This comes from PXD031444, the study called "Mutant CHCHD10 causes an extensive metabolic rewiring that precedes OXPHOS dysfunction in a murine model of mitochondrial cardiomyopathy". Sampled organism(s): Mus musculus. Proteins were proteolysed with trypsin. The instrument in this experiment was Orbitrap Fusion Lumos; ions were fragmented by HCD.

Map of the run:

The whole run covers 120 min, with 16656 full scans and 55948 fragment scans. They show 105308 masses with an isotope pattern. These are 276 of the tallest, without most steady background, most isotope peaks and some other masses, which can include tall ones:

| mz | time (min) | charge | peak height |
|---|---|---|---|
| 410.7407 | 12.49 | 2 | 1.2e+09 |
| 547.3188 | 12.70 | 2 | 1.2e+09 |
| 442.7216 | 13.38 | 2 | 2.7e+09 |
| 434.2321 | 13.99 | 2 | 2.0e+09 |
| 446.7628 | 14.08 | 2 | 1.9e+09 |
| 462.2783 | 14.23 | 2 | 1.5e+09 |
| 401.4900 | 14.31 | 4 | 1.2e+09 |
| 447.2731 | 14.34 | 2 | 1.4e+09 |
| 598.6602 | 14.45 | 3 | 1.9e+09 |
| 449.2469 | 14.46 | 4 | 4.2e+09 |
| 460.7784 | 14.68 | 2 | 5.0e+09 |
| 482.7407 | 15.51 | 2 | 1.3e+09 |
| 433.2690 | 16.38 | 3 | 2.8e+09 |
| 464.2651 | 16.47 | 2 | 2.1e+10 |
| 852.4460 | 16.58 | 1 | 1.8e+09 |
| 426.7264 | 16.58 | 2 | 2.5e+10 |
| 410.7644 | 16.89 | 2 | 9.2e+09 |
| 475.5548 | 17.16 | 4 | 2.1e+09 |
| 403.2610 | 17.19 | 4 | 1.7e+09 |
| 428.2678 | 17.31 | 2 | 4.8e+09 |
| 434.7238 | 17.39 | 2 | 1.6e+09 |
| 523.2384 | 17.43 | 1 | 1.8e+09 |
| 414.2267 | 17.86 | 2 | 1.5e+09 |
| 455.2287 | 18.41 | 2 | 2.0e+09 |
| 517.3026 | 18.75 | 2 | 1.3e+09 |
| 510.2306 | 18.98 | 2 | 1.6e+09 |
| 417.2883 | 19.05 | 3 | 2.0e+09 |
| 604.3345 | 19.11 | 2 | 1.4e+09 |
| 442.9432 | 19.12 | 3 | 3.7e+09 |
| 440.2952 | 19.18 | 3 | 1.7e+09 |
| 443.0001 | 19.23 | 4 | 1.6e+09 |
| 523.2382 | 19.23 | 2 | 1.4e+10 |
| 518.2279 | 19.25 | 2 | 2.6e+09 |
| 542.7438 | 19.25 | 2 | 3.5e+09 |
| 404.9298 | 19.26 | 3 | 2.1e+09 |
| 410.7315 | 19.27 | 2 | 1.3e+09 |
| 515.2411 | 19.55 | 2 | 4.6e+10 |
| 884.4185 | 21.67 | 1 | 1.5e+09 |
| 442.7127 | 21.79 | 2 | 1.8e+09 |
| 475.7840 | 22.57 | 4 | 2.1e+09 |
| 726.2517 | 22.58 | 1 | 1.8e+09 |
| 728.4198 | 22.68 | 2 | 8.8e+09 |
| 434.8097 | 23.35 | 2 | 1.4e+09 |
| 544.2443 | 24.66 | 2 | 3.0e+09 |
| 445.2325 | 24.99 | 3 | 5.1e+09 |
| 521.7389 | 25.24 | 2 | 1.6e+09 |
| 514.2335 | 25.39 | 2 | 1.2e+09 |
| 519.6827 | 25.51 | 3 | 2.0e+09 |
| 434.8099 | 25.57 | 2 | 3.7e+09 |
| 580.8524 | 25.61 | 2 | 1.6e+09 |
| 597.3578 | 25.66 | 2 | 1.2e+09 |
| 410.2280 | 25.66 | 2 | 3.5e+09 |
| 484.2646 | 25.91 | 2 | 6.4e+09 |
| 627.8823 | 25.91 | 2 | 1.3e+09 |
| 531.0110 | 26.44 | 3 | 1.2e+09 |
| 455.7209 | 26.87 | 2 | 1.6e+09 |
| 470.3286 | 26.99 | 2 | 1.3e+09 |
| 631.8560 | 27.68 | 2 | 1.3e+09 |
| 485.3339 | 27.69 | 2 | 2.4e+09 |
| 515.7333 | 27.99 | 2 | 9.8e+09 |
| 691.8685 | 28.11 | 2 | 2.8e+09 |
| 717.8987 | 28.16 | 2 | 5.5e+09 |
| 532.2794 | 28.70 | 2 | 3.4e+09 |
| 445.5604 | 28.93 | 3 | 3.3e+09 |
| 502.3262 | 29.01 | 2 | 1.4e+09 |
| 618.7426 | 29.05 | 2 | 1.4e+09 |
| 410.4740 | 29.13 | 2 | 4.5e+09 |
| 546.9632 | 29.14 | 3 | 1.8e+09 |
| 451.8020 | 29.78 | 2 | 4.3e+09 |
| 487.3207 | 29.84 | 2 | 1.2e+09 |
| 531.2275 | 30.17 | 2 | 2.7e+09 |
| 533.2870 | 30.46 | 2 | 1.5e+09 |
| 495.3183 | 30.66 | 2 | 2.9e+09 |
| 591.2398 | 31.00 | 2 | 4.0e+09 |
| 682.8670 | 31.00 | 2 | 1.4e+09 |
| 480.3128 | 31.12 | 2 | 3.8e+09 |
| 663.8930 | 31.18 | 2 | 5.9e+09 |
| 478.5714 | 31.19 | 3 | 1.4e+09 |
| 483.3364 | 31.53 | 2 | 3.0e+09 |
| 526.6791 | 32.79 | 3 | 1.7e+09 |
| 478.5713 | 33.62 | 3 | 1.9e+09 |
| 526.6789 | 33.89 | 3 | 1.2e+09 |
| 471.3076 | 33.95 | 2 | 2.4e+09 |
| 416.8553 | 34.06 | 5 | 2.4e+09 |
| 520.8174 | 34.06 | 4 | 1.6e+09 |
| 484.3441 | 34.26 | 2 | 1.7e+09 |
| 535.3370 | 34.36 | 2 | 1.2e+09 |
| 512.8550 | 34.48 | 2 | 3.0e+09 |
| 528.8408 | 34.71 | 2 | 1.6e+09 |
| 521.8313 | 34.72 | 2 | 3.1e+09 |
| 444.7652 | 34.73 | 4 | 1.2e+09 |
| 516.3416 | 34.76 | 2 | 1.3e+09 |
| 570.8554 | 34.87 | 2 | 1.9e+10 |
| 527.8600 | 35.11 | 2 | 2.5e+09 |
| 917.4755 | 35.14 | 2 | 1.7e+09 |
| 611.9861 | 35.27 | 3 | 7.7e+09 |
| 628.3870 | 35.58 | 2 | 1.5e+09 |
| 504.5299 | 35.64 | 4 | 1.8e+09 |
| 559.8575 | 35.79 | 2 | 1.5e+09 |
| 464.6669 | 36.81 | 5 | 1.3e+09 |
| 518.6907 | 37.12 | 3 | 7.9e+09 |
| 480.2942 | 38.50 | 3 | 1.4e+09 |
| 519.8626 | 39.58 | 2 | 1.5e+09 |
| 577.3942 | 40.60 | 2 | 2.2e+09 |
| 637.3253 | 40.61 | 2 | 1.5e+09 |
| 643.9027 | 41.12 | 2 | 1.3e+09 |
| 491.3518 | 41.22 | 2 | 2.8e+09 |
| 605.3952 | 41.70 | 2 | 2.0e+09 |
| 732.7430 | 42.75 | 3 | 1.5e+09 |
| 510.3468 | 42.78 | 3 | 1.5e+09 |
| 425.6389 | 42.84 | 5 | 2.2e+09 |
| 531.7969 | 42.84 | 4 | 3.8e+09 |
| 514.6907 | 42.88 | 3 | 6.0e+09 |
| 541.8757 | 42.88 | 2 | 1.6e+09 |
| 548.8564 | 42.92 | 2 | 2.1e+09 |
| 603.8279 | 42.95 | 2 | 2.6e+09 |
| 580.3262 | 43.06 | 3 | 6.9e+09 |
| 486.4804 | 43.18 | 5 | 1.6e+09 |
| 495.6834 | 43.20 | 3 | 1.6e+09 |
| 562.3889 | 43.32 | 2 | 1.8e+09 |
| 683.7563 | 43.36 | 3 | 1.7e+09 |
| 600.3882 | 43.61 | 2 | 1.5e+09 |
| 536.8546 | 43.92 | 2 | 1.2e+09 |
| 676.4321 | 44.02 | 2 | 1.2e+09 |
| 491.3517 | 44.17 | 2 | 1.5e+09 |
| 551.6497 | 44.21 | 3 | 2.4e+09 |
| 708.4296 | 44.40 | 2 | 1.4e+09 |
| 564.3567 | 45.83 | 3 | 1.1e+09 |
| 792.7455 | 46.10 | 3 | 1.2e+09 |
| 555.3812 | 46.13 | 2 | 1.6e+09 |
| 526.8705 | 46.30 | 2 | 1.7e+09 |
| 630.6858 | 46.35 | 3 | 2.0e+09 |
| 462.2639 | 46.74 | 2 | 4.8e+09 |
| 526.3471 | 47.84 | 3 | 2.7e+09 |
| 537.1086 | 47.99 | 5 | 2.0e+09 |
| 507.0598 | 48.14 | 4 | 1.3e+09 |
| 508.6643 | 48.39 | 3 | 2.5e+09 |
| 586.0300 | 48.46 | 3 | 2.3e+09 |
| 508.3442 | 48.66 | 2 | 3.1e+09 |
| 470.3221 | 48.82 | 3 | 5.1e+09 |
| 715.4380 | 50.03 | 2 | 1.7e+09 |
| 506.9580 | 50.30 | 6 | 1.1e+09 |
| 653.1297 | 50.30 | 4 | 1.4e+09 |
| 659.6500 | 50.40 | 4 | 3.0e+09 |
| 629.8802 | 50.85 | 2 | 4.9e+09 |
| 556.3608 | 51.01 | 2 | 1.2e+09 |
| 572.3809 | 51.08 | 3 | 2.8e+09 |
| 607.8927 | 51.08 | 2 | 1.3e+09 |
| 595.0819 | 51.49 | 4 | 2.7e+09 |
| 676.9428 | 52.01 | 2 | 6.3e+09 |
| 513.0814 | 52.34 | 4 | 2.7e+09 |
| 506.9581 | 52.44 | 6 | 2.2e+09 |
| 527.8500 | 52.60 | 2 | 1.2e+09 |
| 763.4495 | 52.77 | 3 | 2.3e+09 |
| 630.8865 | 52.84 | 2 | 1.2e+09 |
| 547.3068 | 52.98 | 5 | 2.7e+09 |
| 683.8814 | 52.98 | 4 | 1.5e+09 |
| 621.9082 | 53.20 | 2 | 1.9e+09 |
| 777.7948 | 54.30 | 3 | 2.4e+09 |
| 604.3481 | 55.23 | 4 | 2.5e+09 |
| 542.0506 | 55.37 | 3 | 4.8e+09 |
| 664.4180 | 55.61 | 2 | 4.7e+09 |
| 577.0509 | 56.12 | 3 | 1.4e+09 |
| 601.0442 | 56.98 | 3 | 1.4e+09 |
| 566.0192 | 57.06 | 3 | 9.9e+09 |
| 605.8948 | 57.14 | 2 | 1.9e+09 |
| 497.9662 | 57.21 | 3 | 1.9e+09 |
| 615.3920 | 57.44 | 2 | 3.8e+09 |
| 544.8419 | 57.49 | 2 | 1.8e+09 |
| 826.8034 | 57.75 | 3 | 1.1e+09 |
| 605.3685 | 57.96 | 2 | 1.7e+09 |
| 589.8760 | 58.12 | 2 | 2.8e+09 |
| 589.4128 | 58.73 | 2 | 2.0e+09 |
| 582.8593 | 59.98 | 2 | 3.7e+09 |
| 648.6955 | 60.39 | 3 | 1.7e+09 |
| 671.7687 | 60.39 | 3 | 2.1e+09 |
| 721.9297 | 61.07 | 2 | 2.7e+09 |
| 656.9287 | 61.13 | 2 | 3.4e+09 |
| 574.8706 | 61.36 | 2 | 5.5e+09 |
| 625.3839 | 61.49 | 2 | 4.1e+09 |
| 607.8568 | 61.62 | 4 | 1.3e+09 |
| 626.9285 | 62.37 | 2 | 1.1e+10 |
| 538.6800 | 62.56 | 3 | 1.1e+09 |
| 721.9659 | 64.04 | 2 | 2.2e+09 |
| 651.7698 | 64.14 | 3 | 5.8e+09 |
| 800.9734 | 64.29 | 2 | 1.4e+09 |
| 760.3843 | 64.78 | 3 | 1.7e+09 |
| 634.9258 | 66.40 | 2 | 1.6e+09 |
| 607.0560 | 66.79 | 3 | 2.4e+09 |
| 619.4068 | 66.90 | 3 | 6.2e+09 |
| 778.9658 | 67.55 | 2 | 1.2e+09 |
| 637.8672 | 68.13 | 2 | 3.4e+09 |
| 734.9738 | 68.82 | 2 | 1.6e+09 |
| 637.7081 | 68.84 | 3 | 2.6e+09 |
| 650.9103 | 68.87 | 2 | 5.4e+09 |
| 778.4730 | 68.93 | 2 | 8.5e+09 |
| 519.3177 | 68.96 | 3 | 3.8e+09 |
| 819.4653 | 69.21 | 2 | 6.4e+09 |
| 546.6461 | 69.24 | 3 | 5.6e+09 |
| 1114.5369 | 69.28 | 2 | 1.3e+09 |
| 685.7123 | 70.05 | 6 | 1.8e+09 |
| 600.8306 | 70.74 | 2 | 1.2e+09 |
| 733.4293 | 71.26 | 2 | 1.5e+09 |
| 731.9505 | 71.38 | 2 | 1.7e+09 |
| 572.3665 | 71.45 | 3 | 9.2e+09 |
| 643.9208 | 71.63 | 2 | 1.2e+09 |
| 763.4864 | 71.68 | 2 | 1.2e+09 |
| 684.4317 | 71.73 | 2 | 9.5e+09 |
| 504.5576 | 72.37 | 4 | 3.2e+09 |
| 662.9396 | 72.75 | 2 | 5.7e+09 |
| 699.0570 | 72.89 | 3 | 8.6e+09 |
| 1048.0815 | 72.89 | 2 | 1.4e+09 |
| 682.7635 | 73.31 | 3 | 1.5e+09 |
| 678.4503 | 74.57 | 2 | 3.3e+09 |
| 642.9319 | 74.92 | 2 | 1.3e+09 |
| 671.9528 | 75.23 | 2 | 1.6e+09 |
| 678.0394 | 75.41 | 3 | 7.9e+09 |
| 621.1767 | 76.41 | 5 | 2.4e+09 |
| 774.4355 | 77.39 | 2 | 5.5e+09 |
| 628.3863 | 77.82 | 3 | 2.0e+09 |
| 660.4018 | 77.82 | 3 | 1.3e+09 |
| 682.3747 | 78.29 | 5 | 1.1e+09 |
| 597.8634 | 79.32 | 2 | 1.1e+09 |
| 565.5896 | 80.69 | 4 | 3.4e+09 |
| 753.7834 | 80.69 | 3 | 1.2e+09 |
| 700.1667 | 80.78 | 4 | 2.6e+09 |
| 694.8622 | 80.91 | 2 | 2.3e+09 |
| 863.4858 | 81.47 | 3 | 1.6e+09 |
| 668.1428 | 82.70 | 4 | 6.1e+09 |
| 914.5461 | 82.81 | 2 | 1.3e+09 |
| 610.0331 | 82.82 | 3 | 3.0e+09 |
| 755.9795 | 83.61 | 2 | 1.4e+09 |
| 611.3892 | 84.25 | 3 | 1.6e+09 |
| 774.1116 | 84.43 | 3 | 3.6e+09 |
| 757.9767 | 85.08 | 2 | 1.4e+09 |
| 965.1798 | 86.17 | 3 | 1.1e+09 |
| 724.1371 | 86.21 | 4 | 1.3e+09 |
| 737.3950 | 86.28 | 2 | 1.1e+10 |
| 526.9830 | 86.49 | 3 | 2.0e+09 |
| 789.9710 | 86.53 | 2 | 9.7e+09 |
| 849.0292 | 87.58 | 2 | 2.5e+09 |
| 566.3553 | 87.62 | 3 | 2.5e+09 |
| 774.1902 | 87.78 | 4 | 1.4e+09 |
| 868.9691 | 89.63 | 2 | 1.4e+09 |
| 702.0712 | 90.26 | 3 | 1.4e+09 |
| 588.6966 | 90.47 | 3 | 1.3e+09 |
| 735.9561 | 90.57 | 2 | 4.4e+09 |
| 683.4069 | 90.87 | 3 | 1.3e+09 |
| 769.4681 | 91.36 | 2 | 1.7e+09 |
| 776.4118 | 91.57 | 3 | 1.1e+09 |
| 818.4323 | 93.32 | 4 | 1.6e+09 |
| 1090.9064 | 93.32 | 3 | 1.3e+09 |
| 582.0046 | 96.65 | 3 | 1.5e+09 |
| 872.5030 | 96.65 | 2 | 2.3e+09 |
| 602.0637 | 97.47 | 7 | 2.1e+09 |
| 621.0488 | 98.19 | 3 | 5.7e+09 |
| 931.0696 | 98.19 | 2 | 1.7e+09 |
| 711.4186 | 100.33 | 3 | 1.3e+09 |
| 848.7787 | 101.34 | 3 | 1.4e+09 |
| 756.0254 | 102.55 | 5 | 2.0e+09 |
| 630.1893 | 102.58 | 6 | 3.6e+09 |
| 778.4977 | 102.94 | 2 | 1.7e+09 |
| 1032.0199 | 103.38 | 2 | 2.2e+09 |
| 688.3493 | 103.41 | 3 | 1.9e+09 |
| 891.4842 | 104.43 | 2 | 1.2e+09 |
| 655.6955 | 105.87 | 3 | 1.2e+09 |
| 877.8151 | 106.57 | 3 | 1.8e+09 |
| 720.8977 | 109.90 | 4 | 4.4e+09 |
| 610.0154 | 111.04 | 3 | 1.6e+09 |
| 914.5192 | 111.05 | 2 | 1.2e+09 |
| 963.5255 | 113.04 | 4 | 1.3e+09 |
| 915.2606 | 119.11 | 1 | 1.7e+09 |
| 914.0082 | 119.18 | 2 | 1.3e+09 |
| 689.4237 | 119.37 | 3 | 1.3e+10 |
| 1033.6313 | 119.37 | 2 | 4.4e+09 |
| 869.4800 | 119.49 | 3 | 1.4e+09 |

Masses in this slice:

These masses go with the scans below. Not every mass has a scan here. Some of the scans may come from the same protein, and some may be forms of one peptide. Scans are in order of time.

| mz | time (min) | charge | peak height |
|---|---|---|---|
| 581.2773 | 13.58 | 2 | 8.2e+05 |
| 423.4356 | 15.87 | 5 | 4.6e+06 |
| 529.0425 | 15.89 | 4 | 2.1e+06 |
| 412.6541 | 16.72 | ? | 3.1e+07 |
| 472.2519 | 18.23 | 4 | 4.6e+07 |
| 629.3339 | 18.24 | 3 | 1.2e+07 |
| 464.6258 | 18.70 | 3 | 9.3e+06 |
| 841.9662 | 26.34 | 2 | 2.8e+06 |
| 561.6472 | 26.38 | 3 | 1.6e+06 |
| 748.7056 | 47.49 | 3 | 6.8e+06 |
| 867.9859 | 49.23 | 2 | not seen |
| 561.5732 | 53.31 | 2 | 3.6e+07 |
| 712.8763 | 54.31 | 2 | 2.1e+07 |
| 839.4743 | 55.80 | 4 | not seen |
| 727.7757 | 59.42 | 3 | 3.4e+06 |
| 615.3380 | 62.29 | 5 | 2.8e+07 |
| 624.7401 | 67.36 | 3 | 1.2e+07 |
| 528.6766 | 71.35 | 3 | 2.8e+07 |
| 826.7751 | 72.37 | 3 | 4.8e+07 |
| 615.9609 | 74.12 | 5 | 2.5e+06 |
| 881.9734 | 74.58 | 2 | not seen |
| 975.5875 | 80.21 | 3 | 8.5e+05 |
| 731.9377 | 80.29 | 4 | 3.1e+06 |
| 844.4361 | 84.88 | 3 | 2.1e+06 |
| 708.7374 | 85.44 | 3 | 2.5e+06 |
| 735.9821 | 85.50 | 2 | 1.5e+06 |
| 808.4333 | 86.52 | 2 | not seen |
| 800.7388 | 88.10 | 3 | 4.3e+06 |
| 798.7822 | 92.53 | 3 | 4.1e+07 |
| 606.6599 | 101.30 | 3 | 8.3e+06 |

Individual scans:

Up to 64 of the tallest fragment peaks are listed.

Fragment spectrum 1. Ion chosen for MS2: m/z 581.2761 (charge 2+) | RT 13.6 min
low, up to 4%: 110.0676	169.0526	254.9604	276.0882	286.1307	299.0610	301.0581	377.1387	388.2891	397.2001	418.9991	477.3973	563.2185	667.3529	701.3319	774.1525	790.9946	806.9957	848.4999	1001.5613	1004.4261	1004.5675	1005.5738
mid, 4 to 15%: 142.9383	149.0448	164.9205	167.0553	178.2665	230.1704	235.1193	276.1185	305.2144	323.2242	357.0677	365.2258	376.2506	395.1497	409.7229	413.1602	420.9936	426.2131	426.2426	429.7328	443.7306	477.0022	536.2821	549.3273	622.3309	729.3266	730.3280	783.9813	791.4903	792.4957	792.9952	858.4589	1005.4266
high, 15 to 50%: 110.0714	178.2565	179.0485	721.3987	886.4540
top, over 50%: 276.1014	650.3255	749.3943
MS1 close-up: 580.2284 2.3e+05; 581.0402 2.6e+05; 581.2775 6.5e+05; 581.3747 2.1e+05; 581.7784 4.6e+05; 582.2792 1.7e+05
Top hit: (+304.21)-AC(+57.02)NVHPC(+57.02)
Reliability: 99%
Peak labels:
- y2, 276.1014
- b4, 749.3943
- b3, 650.3255
- y1, 179.0485
- immonium H, 110.0714
- a4, 721.3987
- b5, 886.4540
- a5, 858.4589
- b2, 536.2821
- b1, 376.2506
- whole tag, 305.2144
- y3, 413.1602
- a3, 622.3309
- int HP, 235.1193
- b5^2, 443.7306
- y3-H2O, 395.1497

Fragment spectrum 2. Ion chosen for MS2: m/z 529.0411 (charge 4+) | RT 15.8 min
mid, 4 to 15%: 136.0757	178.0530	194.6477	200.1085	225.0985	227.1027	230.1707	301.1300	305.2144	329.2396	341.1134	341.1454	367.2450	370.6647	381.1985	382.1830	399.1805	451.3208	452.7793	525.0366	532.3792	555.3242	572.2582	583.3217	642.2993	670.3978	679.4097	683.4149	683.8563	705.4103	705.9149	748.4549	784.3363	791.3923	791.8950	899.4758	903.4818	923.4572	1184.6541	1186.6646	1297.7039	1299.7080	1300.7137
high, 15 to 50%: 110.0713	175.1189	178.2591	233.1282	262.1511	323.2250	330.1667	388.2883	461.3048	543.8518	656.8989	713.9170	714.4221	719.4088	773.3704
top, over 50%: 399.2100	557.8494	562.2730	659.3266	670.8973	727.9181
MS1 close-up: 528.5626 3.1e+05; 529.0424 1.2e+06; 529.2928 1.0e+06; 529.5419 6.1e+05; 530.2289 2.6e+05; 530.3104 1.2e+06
Top hit: VK(+304.21)TDRPLPENPYHSR
Reliability: 99%
Peak labels:
- b7^2, 557.8494
- y3, 399.2100
- y5, 659.3266
- b10^2, 727.9181
- b9^2, 670.8973
- y4, 562.2730
- y5^2, 330.1667
- y1, 175.1189
- y2, 262.1511
- immonium H, 110.0713
- y6, 773.3704
- b10-NH3^2, 719.4088
- b4, 748.4549
- whole tag, 305.2144
- y3^2, 200.1085
- immonium Y, 136.0757
- b5^2, 452.7793
- y3-NH3, 382.1830
- int PEN, 341.1454
- int YH, 301.1300
- y13^2 iso1, 791.8950
- y5-NH3, 642.2993
- int PE, 227.1027
- b2, 532.3792
- y13^2, 791.3923
- int HS, 225.0985
- int RPL, 367.2450
- y3-H2O, 381.1985

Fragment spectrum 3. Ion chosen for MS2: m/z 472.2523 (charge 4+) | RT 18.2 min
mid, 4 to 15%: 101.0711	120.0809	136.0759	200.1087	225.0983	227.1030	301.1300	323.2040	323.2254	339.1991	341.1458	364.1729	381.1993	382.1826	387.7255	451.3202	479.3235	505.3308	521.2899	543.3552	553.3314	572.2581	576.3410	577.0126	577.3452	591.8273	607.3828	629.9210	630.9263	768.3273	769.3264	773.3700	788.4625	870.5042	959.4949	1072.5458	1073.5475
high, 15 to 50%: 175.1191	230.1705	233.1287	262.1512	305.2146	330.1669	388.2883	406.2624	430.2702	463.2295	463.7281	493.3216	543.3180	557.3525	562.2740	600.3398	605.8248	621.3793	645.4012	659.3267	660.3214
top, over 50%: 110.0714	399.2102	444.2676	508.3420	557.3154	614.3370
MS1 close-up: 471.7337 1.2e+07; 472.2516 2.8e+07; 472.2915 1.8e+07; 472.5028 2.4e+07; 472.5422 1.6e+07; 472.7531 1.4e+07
Compared with scan 2, this peptide measures about 227.16 Da lighter. Recurring here: that scan's y1, y2, y3, y3^2, y4, y5, y5^2 and y6. Shifted by that mass, divided by the ion's charge: that scan's b4 to 521.2899 (b2 here), b5^2 to 339.1991 (b3^2 here), b7^2 to 444.2676 (b5^2 here), b9^2 to 557.3154 (b7^2 here), b10^2 to 614.3370 (b8^2 here).
Top hit: (+304.21)-TDRPLPENPYHSR
Reliability: 99%
Peak labels:
- y3, 399.2102
- b5^2, 444.2676
- b8^2, 614.3370
- b7^2, 557.3154
- immonium H, 110.0714
- y4, 562.2740
- y5, 659.3267
- y1, 175.1191
- y2, 262.1512
- whole tag, 305.2146
- b1, 406.2624
- y5^2, 330.1669
- b8-NH3^2, 605.8248
- b2, 521.2899
- y3^2, 200.1087
- b3^2, 339.1991
- b4^2, 387.7255
- y3-NH3, 382.1826
- int PEN, 341.1458
- int YH, 301.1300
- y3-H2O, 381.1993
- int PE, 227.1030
- int HS, 225.0983
- immonium Y, 136.0759
- b5-NH3, 870.5042
- y6, 773.3700

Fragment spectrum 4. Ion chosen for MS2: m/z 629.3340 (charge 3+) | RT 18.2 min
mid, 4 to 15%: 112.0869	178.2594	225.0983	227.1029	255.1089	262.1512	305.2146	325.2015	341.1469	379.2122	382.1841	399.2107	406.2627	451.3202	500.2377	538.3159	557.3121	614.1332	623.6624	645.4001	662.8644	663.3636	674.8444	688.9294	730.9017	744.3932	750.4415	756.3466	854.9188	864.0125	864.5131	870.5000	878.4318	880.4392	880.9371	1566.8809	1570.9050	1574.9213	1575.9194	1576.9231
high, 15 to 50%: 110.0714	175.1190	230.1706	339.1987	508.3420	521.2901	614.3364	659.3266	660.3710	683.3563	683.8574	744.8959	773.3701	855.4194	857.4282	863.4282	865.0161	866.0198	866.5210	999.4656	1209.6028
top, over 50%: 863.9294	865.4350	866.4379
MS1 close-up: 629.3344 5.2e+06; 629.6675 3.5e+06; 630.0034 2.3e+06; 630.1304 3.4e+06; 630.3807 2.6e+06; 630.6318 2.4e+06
The same neutral mass as scan 3, at another charge and at about the same time. Shared peaks include scan 3's b3^2, b7^2, b8^2, y1, y2, y3, y5 and y6.
Top hit: (+304.21)-TDRPLPENPYHSR
Reliability: 99%
Peak labels:
- y8, 999.4656
- y10, 1209.6028
- immonium H, 110.0714
- y1, 175.1190
- b3-NH3, 660.3710
- y5, 659.3266
- b8^2, 614.3364
- y11^2, 683.3563
- y6, 773.3701
- b3^2, 339.1987
- b2, 521.2901
- b10^2 iso1, 744.8959
- b10^2, 744.3932
- b1, 406.2627
- whole tag, 305.2146
- y3-NH3, 382.1841
- parent-NH3^3, 623.6624
- b4-NH3^2, 379.2122
- y2, 262.1512
- b7^2, 557.3121
- b9^2 iso1, 663.3636
- b9^2, 662.8644
- y6-NH3, 756.3466
- b5-NH3, 870.5000
- int PEN, 341.1469
- immonium R-NH3, 112.0869
- y3, 399.2107
- y11-NH3^2, 674.8444
- y8^2, 500.2377

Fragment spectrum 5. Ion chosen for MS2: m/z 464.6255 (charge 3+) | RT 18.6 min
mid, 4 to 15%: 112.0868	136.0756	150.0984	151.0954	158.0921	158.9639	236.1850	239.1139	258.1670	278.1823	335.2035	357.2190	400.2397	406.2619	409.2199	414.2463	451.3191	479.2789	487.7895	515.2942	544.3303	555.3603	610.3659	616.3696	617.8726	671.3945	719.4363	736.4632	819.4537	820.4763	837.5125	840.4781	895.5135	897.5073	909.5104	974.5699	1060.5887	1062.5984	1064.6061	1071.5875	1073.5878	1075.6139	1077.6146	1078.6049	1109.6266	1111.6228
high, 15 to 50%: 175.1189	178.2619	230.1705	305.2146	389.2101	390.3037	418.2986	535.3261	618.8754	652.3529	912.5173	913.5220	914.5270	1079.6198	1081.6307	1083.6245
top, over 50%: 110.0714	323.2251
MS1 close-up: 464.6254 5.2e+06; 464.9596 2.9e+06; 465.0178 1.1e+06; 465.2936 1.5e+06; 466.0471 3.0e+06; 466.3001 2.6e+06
Top hit: (+304.21)-LHTPSTK(+304.21)
Reliability: 80%
Other possibilities: (+304.21)-LHSVAEK(+304.21), 10%
Peak labels (top candidate):
- immonium H, 110.0714
- b1, 418.2986
- whole tag, 305.2146
- a1, 390.3037
- y6, 974.5699
- y5, 837.5125
- y1, 451.3191
- y6^2, 487.7895
- b2, 555.3603
- b2^2, 278.1823
- y5-NH3, 820.4763
- y4, 736.4632
- y4-NH3, 719.4363
- b5, 840.4781
- y6-NH3^2, 479.2789

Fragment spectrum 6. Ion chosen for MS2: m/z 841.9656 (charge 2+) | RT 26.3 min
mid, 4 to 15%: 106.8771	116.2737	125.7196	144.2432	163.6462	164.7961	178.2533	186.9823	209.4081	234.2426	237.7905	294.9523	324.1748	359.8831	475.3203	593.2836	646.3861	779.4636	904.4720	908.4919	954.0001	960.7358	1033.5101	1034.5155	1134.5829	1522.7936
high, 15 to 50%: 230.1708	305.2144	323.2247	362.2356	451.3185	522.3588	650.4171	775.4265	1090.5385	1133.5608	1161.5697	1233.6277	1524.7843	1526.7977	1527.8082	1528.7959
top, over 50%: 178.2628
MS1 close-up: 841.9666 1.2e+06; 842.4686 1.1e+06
Top hit: (+304.21)-GIGNEEEGAAK(+304.21)
Reliability: 99%
Peak labels:
- y1, 451.3185
- b1, 362.2356
- whole tag, 305.2144
- y2, 522.3588
- y4, 650.4171
- b5, 775.4265
- b9, 1161.5697
- b8, 1090.5385
- b7 iso1, 1034.5155
- b7, 1033.5101
- b2, 475.3203
- b6, 904.4720
- y5, 779.4636
- b4, 646.3861
- y6, 908.4919

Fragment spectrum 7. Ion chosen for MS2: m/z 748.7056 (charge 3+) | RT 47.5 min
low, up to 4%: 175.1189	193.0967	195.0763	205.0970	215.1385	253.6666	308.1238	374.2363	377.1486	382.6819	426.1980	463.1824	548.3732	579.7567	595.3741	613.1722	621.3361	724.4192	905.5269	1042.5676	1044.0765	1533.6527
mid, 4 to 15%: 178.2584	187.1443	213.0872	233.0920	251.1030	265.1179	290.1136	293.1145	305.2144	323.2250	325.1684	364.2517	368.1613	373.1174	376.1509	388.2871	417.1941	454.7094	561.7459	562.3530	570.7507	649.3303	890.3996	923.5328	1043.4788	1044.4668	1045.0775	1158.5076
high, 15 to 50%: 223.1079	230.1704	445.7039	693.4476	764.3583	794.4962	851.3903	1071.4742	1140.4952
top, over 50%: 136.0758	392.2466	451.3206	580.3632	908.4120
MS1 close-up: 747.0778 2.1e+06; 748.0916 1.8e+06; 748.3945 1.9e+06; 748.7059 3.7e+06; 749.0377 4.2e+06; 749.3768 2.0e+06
Top hit: (+304.21)-SPC(+57.02)DSGYSYETIEK(+304.21)
Reliability: 99%
Peak labels:
- immonium Y, 136.0758
- y2, 580.3632
- b6, 908.4120
- y1, 451.3206
- b1, 392.2466
- b4, 764.3583
- int YS-CO, 223.1079
- y3, 693.4476
- b8-H2O, 1140.4952
- y4, 794.4962
- b7, 1071.4742
- b5, 851.3903
- y2-H2O, 562.3530
- b8, 1158.5076
- int YS, 251.1030
- whole tag, 305.2144
- b3, 649.3303
- int TI-CO, 187.1443
- a7, 1043.4788
- y5, 923.5328
- int YE, 293.1145
- b6-H2O, 890.3996
- int SGY-H2O, 290.1136
- int YS-H2O, 233.0920
- int PC(+57.02)D, 373.1174
- int YE-CO, 265.1179
- a1, 364.2517
- int TI, 215.1385
- y5-H2O, 905.5269
- int SGY, 308.1238
- b11-H2O, 1533.6527
- a3, 621.3361

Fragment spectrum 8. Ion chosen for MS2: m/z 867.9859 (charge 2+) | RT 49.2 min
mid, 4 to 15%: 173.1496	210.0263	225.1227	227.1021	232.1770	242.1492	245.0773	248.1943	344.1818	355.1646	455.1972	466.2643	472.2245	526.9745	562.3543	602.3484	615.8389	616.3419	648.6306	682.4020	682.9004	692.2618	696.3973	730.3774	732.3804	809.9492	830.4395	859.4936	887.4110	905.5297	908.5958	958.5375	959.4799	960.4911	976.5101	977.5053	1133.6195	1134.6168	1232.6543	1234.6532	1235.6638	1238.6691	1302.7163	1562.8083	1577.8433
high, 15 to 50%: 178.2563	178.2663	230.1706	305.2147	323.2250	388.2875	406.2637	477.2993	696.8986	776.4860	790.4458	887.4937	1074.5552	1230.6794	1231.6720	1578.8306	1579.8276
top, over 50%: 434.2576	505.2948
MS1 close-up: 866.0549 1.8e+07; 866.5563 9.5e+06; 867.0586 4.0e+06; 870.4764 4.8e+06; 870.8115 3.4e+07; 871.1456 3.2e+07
Top hit: (+304.21)-EAPPMEK(+304.21)PEV
Reliability: 99%
Peak labels:
- b1, 434.2576
- b2, 505.2948
- whole tag, 305.2147
- a1, 406.2637
- int PPMEK(+304.21), 887.4937
- y8, 1230.6794
- y4, 776.4860
- a2, 477.2993
- int PMEK(+304.21), 790.4458
- y8^2 iso1, 616.3419
- int PPME, 455.1972
- b6 iso1, 960.4911
- b6, 959.4799
- b3, 602.3484
- y7 iso1, 1134.6168
- y8^2, 615.8389
- b7^2, 696.3973
- y7, 1133.6195
- b5, 830.4395
- y3, 344.1818
- y5, 905.5297

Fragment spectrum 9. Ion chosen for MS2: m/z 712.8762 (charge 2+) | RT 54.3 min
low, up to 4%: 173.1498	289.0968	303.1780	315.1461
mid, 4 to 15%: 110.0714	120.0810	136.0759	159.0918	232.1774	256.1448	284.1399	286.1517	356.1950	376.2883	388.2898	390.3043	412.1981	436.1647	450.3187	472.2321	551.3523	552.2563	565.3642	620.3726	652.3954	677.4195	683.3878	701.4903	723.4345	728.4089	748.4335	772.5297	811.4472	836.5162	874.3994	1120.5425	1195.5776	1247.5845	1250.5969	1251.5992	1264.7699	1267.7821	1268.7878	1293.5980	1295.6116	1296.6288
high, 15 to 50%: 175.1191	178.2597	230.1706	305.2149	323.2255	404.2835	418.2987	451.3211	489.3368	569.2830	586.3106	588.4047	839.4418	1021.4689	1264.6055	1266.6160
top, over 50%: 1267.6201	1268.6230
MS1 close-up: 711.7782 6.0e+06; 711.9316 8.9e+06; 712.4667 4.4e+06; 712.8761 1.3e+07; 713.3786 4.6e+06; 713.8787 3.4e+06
Top hit: (+304.21)-VFC(+57.02)QPWQR
Reliability: 99%
Peak labels:
- b4, 839.4418
- whole tag, 305.2149
- b1, 404.2835
- y7, 1021.4689
- y1, 175.1191
- y4, 586.3106
- y4-NH3, 569.2830
- b2, 551.3523
- a1, 376.2883
- int QPW, 412.1981
- y2-NH3, 286.1517
- y6, 874.3994
- a4, 811.4472
- a3, 683.3878
- immonium F, 120.0810
- y3-NH3, 472.2321
- int FC(+57.02)Q, 436.1647
- immonium W, 159.0918
- y2, 303.1780

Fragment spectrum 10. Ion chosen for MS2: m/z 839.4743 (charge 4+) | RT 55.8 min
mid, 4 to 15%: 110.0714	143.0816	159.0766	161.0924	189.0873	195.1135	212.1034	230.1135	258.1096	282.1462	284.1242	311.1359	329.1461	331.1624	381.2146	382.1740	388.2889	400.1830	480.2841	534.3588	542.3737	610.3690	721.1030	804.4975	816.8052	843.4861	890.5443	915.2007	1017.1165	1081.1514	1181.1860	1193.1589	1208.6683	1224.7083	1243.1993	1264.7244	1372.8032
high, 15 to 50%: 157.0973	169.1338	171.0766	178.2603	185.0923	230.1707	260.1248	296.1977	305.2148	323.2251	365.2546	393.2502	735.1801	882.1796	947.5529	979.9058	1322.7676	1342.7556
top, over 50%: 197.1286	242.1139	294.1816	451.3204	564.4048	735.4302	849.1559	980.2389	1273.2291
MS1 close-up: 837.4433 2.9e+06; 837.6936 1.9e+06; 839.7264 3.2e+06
Top hit: TSAASPPVVPSAEQPRPIVEEELSK(+304.21)K(+304.21)
Reliability: 99%
Peak labels:
- y17^2, 1273.2291
- y17^3, 849.1559
- y1, 451.3204
- int PV, 197.1286
- int PPV, 294.1816
- b3-H2O, 242.1139
- y21^3 iso1, 980.2389
- int PPVV, 393.2502
- int PV-CO, 169.1338
- b2-H2O, 171.0766
- y18^3, 882.1796
- y20^3, 947.5529
- b3, 260.1248
- whole tag, 305.2148
- y21^3, 979.9058
- int PVV, 296.1977
- int SP-CO, 157.0973
- y18^2, 1322.7676
- int SP, 185.0923
- int SA, 159.0766
- b2, 189.0873
- int SAA, 230.1135
- b5-H2O, 400.1830
- int SPPV, 381.2146
- int AEQ, 329.1461
- a2, 161.0924
- y17-NH3^2, 1264.7244
- b4, 331.1624
- y19^3, 915.2007
- y16^3, 816.8052
- y12^2, 1017.1165
- y16^2, 1224.7083
- int SAA-H2O, 212.1034
- int AEQ-H2O, 311.1359
- y4^2, 542.3737
- y15^2, 1181.1860
- int EQ, 258.1096
- int PP, 195.1135
- y13^3, 721.1030
- y10^2, 890.5443
- int PVVPS, 480.2841
- int AA, 143.0816
- int SPP, 282.1462
- y13^2, 1081.1514

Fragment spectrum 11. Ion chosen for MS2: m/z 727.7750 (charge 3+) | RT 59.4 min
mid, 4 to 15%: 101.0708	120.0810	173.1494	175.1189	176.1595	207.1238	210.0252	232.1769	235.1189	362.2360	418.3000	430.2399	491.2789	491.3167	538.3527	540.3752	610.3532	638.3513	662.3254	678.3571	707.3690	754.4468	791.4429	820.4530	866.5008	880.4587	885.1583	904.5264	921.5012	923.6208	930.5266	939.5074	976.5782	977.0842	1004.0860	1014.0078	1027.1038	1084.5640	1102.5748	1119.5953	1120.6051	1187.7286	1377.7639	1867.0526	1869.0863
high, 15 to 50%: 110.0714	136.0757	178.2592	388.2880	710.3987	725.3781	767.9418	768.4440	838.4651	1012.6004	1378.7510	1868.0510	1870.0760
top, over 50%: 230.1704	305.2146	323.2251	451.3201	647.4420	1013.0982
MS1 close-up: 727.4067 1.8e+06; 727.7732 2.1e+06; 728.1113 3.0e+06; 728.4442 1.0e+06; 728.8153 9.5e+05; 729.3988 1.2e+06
Top hit: (+304.21)-GEFSITYK(+304.21)PVK(+304.21)
Reliability: 99%
Peak labels:
- whole tag, 305.2146
- y3, 647.4420
- y1, 451.3201
- b8^2 iso1, 768.4440
- b5, 838.4651
- b4, 725.3781
- immonium Y, 136.0757
- b8^2, 767.9418
- b2, 491.2789
- b6, 939.5074
- b3, 638.3513
- immonium F, 120.0810
- b6-H2O, 921.5012
- b7, 1102.5748
- b5-H2O, 820.4530
- b7-H2O, 1084.5640
- b1, 362.2360
- a3, 610.3532
- b4-H2O, 707.3690
- y4^2, 540.3752

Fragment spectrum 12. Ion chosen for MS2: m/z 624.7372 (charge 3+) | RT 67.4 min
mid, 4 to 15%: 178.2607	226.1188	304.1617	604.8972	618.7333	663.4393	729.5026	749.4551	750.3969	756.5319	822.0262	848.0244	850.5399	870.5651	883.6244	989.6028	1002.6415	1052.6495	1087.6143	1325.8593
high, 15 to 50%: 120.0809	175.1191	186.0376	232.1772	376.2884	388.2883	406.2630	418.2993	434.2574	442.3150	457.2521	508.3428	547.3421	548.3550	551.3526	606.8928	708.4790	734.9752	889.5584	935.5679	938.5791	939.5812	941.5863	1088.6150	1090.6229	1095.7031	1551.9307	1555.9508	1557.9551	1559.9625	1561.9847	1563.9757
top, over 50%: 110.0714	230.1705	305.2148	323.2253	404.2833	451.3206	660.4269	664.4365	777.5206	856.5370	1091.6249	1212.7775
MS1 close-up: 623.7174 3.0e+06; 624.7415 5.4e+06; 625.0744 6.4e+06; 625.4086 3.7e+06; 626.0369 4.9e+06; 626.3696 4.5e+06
Top hit: (+304.21)-ELLPLIK(+304.21)PQGR
Reliability: 99%
Peak labels:
- y8, 1212.7775
- whole tag, 305.2148
- b3, 660.4269
- y4, 457.2521
- y8^2, 606.8928
- b2, 547.3421
- b1, 434.2574
- y1, 175.1191
- b7^2, 708.4790
- y5, 889.5584
- a1, 406.2630
- parent-H2O^3, 618.7333
- int PLIK(+304.21), 756.5319
- y9, 1325.8593
- y6, 1002.6415
- b5, 870.5651
- y9^2, 663.4393
Another precursor seems to contribute: (+304.21)-VFLLPDK(+304.21)K(+304.21) [z=3] - y1 451.3206, b2 551.3526, b3 664.4365, b4 777.5206, y2 883.6244, b6 989.6028, y4 1095.7031

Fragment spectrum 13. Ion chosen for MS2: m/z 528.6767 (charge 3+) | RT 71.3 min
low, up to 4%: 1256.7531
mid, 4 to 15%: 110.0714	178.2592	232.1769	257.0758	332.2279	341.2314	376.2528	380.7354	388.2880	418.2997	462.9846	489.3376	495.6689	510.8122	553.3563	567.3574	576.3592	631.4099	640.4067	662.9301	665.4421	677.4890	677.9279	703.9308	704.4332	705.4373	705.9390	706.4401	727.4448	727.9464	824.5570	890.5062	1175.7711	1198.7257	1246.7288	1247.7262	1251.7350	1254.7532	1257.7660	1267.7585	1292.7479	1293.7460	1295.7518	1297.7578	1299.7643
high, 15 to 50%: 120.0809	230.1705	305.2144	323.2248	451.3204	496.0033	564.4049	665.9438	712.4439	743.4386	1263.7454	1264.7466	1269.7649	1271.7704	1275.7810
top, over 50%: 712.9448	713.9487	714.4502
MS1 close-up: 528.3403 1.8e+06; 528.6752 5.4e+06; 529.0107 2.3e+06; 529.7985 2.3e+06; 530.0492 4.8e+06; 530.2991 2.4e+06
Top hit: (+304.21)-ALRDFLLK(+304.21)
Reliability: 99%
Peak labels:
- y1, 451.3204
- y2, 564.4049
- immonium F, 120.0809
- b4-NH3, 743.4386
- whole tag, 305.2144
- b3^2, 323.2248
- b5-NH3, 890.5062
- b4^2, 380.7354
- b1, 376.2528
- b2, 489.3376
- y4, 824.5570
- y3, 677.4890
- b7^2, 567.3574
- b6^2, 510.8122

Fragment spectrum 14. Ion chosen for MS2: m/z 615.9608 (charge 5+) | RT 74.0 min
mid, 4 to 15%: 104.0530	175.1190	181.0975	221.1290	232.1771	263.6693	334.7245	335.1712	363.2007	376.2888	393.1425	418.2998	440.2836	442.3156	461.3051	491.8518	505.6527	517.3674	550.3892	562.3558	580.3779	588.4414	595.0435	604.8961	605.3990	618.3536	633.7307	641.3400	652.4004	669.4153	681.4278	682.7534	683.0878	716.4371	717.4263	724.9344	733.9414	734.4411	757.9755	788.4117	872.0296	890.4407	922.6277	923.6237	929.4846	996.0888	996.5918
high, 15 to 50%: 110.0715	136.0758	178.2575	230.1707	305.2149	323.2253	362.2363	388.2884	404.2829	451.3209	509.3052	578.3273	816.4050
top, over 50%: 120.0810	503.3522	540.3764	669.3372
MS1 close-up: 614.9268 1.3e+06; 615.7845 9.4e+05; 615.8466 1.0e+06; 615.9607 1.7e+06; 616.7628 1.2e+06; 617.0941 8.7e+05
Top hit: (+304.21)-GFC(+57.02)FITFK(+304.21)EEEPVK(+304.21)K(+304.21)
Reliability: 99%
Peak labels:
- immonium F, 120.0810
- y4^2, 540.3764
- b3, 669.3372
- b4, 816.4050
- y1, 451.3209
- whole tag, 305.2149
- b2, 509.3052
- b1, 362.2363
- a4, 788.4117
- y10^3, 716.4371
- y2^2, 442.3156
- int TFK(+304.21), 681.4278
- y9^3 iso1, 683.0878
- y5^2 iso1, 605.3990
- a3, 641.3400
- y6^2, 669.4153
- y5^2, 604.8961
- y7^2 iso1, 734.4411
- int FK(+304.21), 580.3779
- y7^2, 733.9414
- b5, 929.4846
- y3^2, 491.8518
- int K(+304.21)E, 562.3558
- y8^3, 633.7307
- y7-H2O^2, 724.9344
- y9^3, 682.7534

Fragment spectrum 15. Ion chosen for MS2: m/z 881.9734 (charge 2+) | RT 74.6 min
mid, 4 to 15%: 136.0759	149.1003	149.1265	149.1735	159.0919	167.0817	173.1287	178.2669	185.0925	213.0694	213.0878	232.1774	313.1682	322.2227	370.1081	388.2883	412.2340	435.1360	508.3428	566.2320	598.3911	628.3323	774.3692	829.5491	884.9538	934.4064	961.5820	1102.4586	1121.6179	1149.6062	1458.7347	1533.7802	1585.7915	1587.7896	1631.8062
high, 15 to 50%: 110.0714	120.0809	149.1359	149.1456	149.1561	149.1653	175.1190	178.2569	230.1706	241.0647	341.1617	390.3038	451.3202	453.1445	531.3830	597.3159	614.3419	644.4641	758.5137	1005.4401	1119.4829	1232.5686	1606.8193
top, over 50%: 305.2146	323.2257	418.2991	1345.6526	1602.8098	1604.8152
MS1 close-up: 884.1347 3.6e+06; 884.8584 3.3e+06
Top hit: (+304.21)-ILLNAC(+57.02)C(+57.02)PGWVR
Reliability: 99%
Peak labels:
- b1, 418.2991
- y11, 1345.6526
- whole tag, 305.2146
- y10, 1232.5686
- a1, 390.3038
- b2, 531.3830
- y9, 1119.4829
- y5, 614.3419
- y1, 175.1190
- y5-NH3, 597.3159
- b3, 644.4641
- b4, 758.5137
- int PGW, 341.1617
- y8, 1005.4401
- immonium W, 159.0919
- b7, 1149.6062
- y9-NH3, 1102.4586
- y7, 934.4064
- y6, 774.3692
- a7, 1121.6179
- b5, 829.5491

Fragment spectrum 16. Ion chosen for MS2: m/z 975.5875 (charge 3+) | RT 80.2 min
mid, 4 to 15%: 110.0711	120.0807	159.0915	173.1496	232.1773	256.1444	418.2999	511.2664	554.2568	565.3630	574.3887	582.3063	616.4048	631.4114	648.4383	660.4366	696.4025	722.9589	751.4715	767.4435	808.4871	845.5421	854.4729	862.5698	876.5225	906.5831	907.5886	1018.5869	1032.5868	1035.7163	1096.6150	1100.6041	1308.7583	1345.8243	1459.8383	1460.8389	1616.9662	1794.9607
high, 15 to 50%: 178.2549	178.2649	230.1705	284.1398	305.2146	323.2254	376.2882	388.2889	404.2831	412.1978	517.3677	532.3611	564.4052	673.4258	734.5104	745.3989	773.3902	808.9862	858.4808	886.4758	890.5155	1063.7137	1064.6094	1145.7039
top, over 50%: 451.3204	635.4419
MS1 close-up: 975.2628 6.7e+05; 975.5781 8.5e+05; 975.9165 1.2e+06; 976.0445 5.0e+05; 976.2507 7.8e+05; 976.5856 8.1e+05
Top hit: (+304.21)-VIGGK(+304.21)PANVGDYPWQVAIK(+304.21)
Reliability: 90%
Peak labels:
- y1, 451.3204
- y3, 635.4419
- b11^2, 808.9862
- b1, 404.2831
- whole tag, 305.2146
- y2, 564.4052
- y4, 734.5104
- int PWQ, 412.1978
- b5^2, 532.3611
- b2, 517.3677
- b5, 1063.7137
- y7, 1145.7039
- b8^2, 673.4258
- a1, 376.2882
- b12^2, 890.5155
- int PW, 284.1398
- b9^2, 722.9589
- y5, 862.5698
- int PWQV, 511.2664
- int PWQVA, 582.3063
- b3, 574.3887
- y5-NH3, 845.5421
- int PW-CO, 256.1444
- a5, 1035.7163
- y8, 1308.7583
- b4, 631.4114
- int PANVGD, 554.2568
- int IGGK(+304.21), 660.4366
- b7^2, 616.4048
- b11, 1616.9662
- immonium W, 159.0915
- b10^2, 751.4715

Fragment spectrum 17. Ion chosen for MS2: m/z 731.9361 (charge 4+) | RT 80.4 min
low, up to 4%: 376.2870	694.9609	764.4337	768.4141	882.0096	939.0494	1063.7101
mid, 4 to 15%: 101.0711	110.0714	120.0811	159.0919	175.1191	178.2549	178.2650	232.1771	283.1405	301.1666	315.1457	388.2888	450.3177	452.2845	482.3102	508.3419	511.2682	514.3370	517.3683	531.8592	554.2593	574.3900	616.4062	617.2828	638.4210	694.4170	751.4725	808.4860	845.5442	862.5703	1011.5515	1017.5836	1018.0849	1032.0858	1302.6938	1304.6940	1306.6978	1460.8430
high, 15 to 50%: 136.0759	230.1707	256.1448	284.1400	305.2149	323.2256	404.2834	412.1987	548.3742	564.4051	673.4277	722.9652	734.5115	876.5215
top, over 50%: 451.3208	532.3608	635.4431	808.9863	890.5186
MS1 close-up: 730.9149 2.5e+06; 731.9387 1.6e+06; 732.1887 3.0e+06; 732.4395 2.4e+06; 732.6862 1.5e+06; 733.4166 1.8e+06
The same neutral mass as scan 16, at another charge and at about the same time. The peaks in common include scan 16's b10^2, b11^2, b12^2, y1, y2, y3, y4 and y5.
Top hit: (+304.21)-VIGGK(+304.21)PANVGDYPWQVAIK(+304.21)
Reliability: 99%
Peak labels:
- b11^2, 808.9863
- y1, 451.3208
- b12^2, 890.5186
- b5^2, 532.3608
- y3, 635.4431
- y2, 564.4051
- int PWQ, 412.1987
- b8^2, 673.4277
- y4, 734.5115
- int PW, 284.1400
- immonium Y, 136.0759
- int PW-CO, 256.1448
- b9^2, 722.9652
- whole tag, 305.2149
- b1, 404.2834
- b7^2, 616.4062
- immonium W, 159.0919
- b14^2, 1032.0858
- int PANVGD, 554.2593
- b2, 517.3683
- b10^2, 751.4725
- y5, 862.5703
- y5-NH3, 845.5442
- int WQ, 315.1457
- int PAN, 283.1405
- b3, 574.3900
- int PWQV, 511.2682
- immonium Q, 101.0711
- b13^2, 939.0494
- a1, 376.2870
- b12-NH3^2, 882.0096
- b5, 1063.7101

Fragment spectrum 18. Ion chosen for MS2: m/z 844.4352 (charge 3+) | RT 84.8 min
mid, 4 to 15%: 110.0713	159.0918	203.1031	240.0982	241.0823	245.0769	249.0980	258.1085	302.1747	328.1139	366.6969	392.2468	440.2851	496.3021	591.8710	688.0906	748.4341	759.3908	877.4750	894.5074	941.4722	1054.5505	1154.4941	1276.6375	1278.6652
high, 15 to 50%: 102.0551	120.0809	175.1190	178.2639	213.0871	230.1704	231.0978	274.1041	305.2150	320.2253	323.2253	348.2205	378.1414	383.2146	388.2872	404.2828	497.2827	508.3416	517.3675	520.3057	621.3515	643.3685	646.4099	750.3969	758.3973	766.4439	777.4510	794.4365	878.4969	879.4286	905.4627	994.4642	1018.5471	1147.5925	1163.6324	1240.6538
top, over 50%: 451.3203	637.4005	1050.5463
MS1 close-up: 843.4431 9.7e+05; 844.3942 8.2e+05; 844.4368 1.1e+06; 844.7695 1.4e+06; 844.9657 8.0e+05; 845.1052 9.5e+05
Top hit: (+304.21)-VLEMTGDIDETEQEWK(+304.21)
Reliability: 99%
Peak labels:
- y1, 451.3203
- b7, 1050.5463
- y2, 637.4005
- b3, 646.4099
- b4, 777.4510
- b1, 404.2828
- whole tag, 305.2150
- y3, 766.4439
- b2, 517.3675
- int TGD, 274.1041
- b5, 878.4969
- immonium E, 102.0551
- b8, 1163.6324
- immonium W, 159.0918
- b9, 1278.6652
- y4-NH3, 877.4750
- y4, 894.5074
- y3-H2O, 748.4341

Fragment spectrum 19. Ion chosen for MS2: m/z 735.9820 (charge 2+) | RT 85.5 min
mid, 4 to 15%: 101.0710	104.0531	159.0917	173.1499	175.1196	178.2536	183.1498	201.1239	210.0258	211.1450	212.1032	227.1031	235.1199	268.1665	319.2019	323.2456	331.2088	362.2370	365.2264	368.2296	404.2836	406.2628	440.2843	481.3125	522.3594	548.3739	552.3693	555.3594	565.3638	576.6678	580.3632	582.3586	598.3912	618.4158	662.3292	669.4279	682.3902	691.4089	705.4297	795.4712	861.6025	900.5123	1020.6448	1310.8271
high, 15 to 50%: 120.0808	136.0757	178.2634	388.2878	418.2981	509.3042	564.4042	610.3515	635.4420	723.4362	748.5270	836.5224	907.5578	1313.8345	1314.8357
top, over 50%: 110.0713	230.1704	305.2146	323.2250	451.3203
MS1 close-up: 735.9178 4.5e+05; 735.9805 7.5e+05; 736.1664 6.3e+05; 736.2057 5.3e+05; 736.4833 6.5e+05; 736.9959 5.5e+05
Top hit: (+304.21)-GFTLIALK(+304.21)
Reliability: 99%
Peak labels:
- y1, 451.3203
- whole tag, 305.2146
- b4, 723.4362
- b5, 836.5224
- immonium F, 120.0808
- b6, 907.5578
- y3, 635.4420
- y2, 564.4042
- b3, 610.3515
- y4, 748.5270
- b2, 509.3042
- b7, 1020.6448
- b1, 362.2370
- b4-H2O, 705.4297
- a2, 481.3125
- a3, 582.3586
- y5, 861.6025
- y3-NH3, 618.4158

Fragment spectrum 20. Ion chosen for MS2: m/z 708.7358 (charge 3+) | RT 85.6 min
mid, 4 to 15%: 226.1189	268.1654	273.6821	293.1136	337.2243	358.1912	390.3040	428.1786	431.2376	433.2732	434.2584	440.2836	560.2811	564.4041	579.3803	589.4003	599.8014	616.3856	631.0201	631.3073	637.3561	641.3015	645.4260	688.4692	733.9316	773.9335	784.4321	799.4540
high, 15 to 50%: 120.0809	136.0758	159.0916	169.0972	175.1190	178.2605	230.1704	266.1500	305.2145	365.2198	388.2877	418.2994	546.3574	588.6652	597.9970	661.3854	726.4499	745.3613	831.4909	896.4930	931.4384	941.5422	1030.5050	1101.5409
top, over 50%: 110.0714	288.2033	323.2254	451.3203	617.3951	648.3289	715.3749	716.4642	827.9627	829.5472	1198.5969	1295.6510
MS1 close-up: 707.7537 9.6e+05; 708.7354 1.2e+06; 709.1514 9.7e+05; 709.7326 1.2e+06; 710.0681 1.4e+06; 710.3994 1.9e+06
Top hit: (+304.21)-LQAVLPPAVWNAEQQR
Reliability: 99%
Peak labels:
- b3, 617.3951
- b4, 716.4642
- y11^2, 648.3289
- b5, 829.5472
- y10, 1198.5969
- y11, 1295.6510
- y7, 931.4384
- b2, 546.3574
- whole tag, 305.2145
- b1, 418.2994
- y1, 175.1190
- y6, 745.3613
- y8, 1030.5050
- int PPA, 266.1500
- immonium W, 159.0916
- int PA, 169.0972
- y9, 1101.5409
- int PPAV, 365.2198
- y10^2, 599.8014
- y3, 431.2376
- a4, 688.4692
- int PAV, 268.1654
- y4, 560.2811
- a3, 589.4003
- a1, 390.3040

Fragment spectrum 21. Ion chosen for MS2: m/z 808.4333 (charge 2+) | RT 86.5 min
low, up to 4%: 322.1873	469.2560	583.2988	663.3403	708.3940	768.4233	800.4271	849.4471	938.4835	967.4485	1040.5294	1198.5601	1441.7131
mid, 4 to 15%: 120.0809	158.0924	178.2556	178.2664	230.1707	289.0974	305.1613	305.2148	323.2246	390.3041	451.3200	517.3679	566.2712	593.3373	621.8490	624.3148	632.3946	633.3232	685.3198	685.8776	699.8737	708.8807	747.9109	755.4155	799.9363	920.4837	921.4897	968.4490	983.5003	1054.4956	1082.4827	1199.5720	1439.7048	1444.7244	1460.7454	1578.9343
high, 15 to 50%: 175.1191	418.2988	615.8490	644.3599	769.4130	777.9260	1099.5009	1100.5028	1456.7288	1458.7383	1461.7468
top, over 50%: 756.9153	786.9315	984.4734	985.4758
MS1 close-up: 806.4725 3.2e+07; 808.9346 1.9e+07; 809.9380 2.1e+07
Top hit: (+304.21)-LVN(+0.98)GC(+57.02)ALNFFR
Reliability: 99%
Peak labels:
- y8, 984.4734
- b1, 418.2988
- y1, 175.1191
- y9, 1099.5009
- a1, 390.3041
- whole tag, 305.2148
- b3, 632.3946
- b2, 517.3679
- immonium F, 120.0809
- b6 iso1, 921.4897
- b6, 920.4837
- y4-NH3, 566.2712
- y9-NH3, 1082.4827
- y2-NH3, 305.1613
- int GC(+57.02)A, 289.0974
- y1-NH3, 158.0924
- y10, 1198.5601
- y8-NH3, 967.4485
- y3, 469.2560
- b5, 849.4471
- y2, 322.1873
- y4, 583.2988

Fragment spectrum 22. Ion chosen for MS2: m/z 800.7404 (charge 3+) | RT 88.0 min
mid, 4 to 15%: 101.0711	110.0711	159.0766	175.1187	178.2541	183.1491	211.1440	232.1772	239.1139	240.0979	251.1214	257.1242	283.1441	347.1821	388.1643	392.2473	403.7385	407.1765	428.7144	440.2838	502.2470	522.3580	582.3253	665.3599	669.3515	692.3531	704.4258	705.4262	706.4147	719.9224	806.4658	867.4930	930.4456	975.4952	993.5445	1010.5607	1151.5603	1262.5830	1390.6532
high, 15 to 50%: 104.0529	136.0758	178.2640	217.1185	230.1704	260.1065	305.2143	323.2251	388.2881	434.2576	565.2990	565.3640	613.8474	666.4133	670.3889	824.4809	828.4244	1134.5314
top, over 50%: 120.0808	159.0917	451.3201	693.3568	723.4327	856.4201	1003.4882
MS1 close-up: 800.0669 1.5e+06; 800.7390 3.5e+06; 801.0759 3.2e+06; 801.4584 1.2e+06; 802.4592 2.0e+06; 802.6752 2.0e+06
Top hit: (+304.21)-EMQYFMQQWTGTNK(+304.21)
Reliability: 99%
Peak labels:
- b4, 856.4201
- b3, 693.3568
- b5, 1003.4882
- immonium F, 120.0808
- immonium W, 159.0917
- y4, 723.4327
- y1, 451.3201
- y5, 824.4809
- immonium Y, 136.0758
- whole tag, 305.2143
- y2, 565.3640
- b1, 434.2576
- b6, 1134.5314
- b2, 565.2990
- immonium M, 104.0529
- y3, 666.4133
- a4, 828.4244
- int MQ, 260.1065
- y4-H2O, 705.4262
- a5, 975.4952
- b7, 1262.5830
- int QQ, 257.1242
- y5-H2O, 806.4658
- y6, 1010.5607
- immonium Q, 101.0711
- int MQQ, 388.1643
- b8, 1390.6532
- a3, 665.3599
- int FMQ, 407.1765
- int TG, 159.0766
- y5-H2O^2, 403.7385

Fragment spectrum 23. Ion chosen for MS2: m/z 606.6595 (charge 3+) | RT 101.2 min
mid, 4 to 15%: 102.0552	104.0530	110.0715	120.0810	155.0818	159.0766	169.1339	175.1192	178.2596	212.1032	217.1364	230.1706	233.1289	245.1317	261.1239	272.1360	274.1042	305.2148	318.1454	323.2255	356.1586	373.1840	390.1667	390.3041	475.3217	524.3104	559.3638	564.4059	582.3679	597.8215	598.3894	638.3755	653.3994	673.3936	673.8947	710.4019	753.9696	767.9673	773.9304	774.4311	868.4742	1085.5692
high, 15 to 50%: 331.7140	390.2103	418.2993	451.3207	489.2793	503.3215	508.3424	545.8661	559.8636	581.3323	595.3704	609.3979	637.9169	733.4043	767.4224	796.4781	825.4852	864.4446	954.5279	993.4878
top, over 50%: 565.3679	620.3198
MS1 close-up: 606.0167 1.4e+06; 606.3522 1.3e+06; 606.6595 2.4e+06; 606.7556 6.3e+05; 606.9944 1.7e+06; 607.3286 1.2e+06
Top hit: (+304.21)-IFPYEMLMVTNR
Reliability: 99%
Peak labels:
- b2, 565.3679
- y5, 620.3198
- b5, 954.5279
- b1, 418.2993
- y4, 489.2793
- y6, 733.4043
- y7, 864.4446
- b4, 825.4852
- y3, 390.2103
- y8, 993.4878
- immonium F, 120.0810
- int PYE, 390.1667
- immonium M, 104.0530
- b6, 1085.5692
- y1, 175.1192
- int PY-CO, 233.1289
- int ML-CO, 217.1364
- whole tag, 305.2148
- int PY, 261.1239
- a1, 390.3041
- y3-NH3, 373.1840
- int ML, 245.1317
- immonium E, 102.0552
- y2-NH3, 272.1360

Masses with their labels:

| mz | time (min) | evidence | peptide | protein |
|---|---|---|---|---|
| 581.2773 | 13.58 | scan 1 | (+304.21)-AC(+57.02)NVHPC(+57.02) | Spon1 |
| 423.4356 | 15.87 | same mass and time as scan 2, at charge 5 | VK(+304.21)TDRPLPENPYHSR | Ndufa8 |
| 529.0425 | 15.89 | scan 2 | VK(+304.21)TDRPLPENPYHSR | Ndufa8 |
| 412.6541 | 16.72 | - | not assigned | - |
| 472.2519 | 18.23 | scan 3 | (+304.21)-TDRPLPENPYHSR | Ndufa8 |
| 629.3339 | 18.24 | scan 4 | (+304.21)-TDRPLPENPYHSR | Ndufa8 |
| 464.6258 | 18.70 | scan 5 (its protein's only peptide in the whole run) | (+304.21)-LHTPSTK(+304.21) (uncertain) | Stradb, if the peptide is right (rests on one peptide) |
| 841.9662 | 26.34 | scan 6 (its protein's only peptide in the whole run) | (+304.21)-GIGNEEEGAAK(+304.21) | Iigp1 (rests on one peptide) |
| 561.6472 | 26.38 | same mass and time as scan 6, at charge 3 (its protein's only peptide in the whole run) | (+304.21)-GIGNEEEGAAK(+304.21) | Iigp1 (rests on one peptide) |
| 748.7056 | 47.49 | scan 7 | (+304.21)-SPC(+57.02)DSGYSYETIEK(+304.21) | Map1b |
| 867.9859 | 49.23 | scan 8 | (+304.21)-EAPPMEK(+304.21)PEV | Rps15 |
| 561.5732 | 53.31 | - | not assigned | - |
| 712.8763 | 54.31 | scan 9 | (+304.21)-VFC(+57.02)QPWQR | Cfi |
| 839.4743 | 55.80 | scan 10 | TSAASPPVVPSAEQPRPIVEEELSK(+304.21)K(+304.21) | Ppp1r2 |
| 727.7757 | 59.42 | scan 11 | (+304.21)-GEFSITYK(+304.21)PVK(+304.21) | Rps15 |
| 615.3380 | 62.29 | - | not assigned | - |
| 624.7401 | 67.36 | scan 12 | (+304.21)-ELLPLIK(+304.21)PQGR | Cbr1 |
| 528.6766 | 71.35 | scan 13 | (+304.21)-ALRDFLLK(+304.21) | Cbr1 |
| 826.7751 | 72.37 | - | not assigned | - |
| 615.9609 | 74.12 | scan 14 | (+304.21)-GFC(+57.02)FITFK(+304.21)EEEPVK(+304.21)K(+304.21) | Hnrnpd |
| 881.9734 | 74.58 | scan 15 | (+304.21)-ILLNAC(+57.02)C(+57.02)PGWVR | Cbr1 |
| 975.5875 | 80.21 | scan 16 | (+304.21)-VIGGK(+304.21)PANVGDYPWQVAIK(+304.21) | Cfi |
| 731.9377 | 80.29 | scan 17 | (+304.21)-VIGGK(+304.21)PANVGDYPWQVAIK(+304.21) | Cfi |
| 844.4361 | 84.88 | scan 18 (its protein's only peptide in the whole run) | (+304.21)-VLEMTGDIDETEQEWK(+304.21) | Bche (rests on one peptide) |
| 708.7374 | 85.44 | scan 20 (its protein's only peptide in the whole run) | (+304.21)-LQAVLPPAVWNAEQQR | Sgip1 (rests on one peptide) |
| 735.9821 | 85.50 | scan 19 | (+304.21)-GFTLIALK(+304.21) | Spon1 |
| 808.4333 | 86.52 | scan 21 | (+304.21)-LVN(+0.98)GC(+57.02)ALNFFR | Ndufa8 |
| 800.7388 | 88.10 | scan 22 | (+304.21)-EMQYFMQQWTGTNK(+304.21) | Map1b |
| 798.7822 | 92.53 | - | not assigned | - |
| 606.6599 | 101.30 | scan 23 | (+304.21)-IFPYEMLMVTNR | Ablim1 |

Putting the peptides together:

- Scans 1 and 19: 2 peptides of Spondin-1 (Spon1, Q8VCC9). These scans cover residues 92-99 and 801-807 of its 807 residues.
- Scans 2, 3, 4 and 21: 3 peptides of NADH dehydrogenase [ubiquinone] 1 alpha subcomplex subunit 8 (Ndufa8, Q9DCJ5). These scans cover residues 62-72 and 131-145 of its 172 residues.
- Scans 7 and 22: 2 peptides of Microtubule-associated protein 1B (Map1b, P14873). These scans cover residues 433-446 and 1911-1924 of its 2464 residues.
- Scans 8 and 11: 2 peptides of Small ribosomal subunit protein uS19 (Rps15, P62843). These scans cover residues 66-75 and 117-127 of its 145 residues.
- Scans 9, 16 and 17: 2 peptides of Complement factor I (Cfi, Q61129). These scans cover residues 49-56 and 361-379 of its 603 residues.
- Scans 12, 13 and 15: 3 peptides of Carbonyl reductase [NADPH] 1 (Cbr1, P48758). These scans cover residues 72-79, 124-134 and 221-232 of its 277 residues.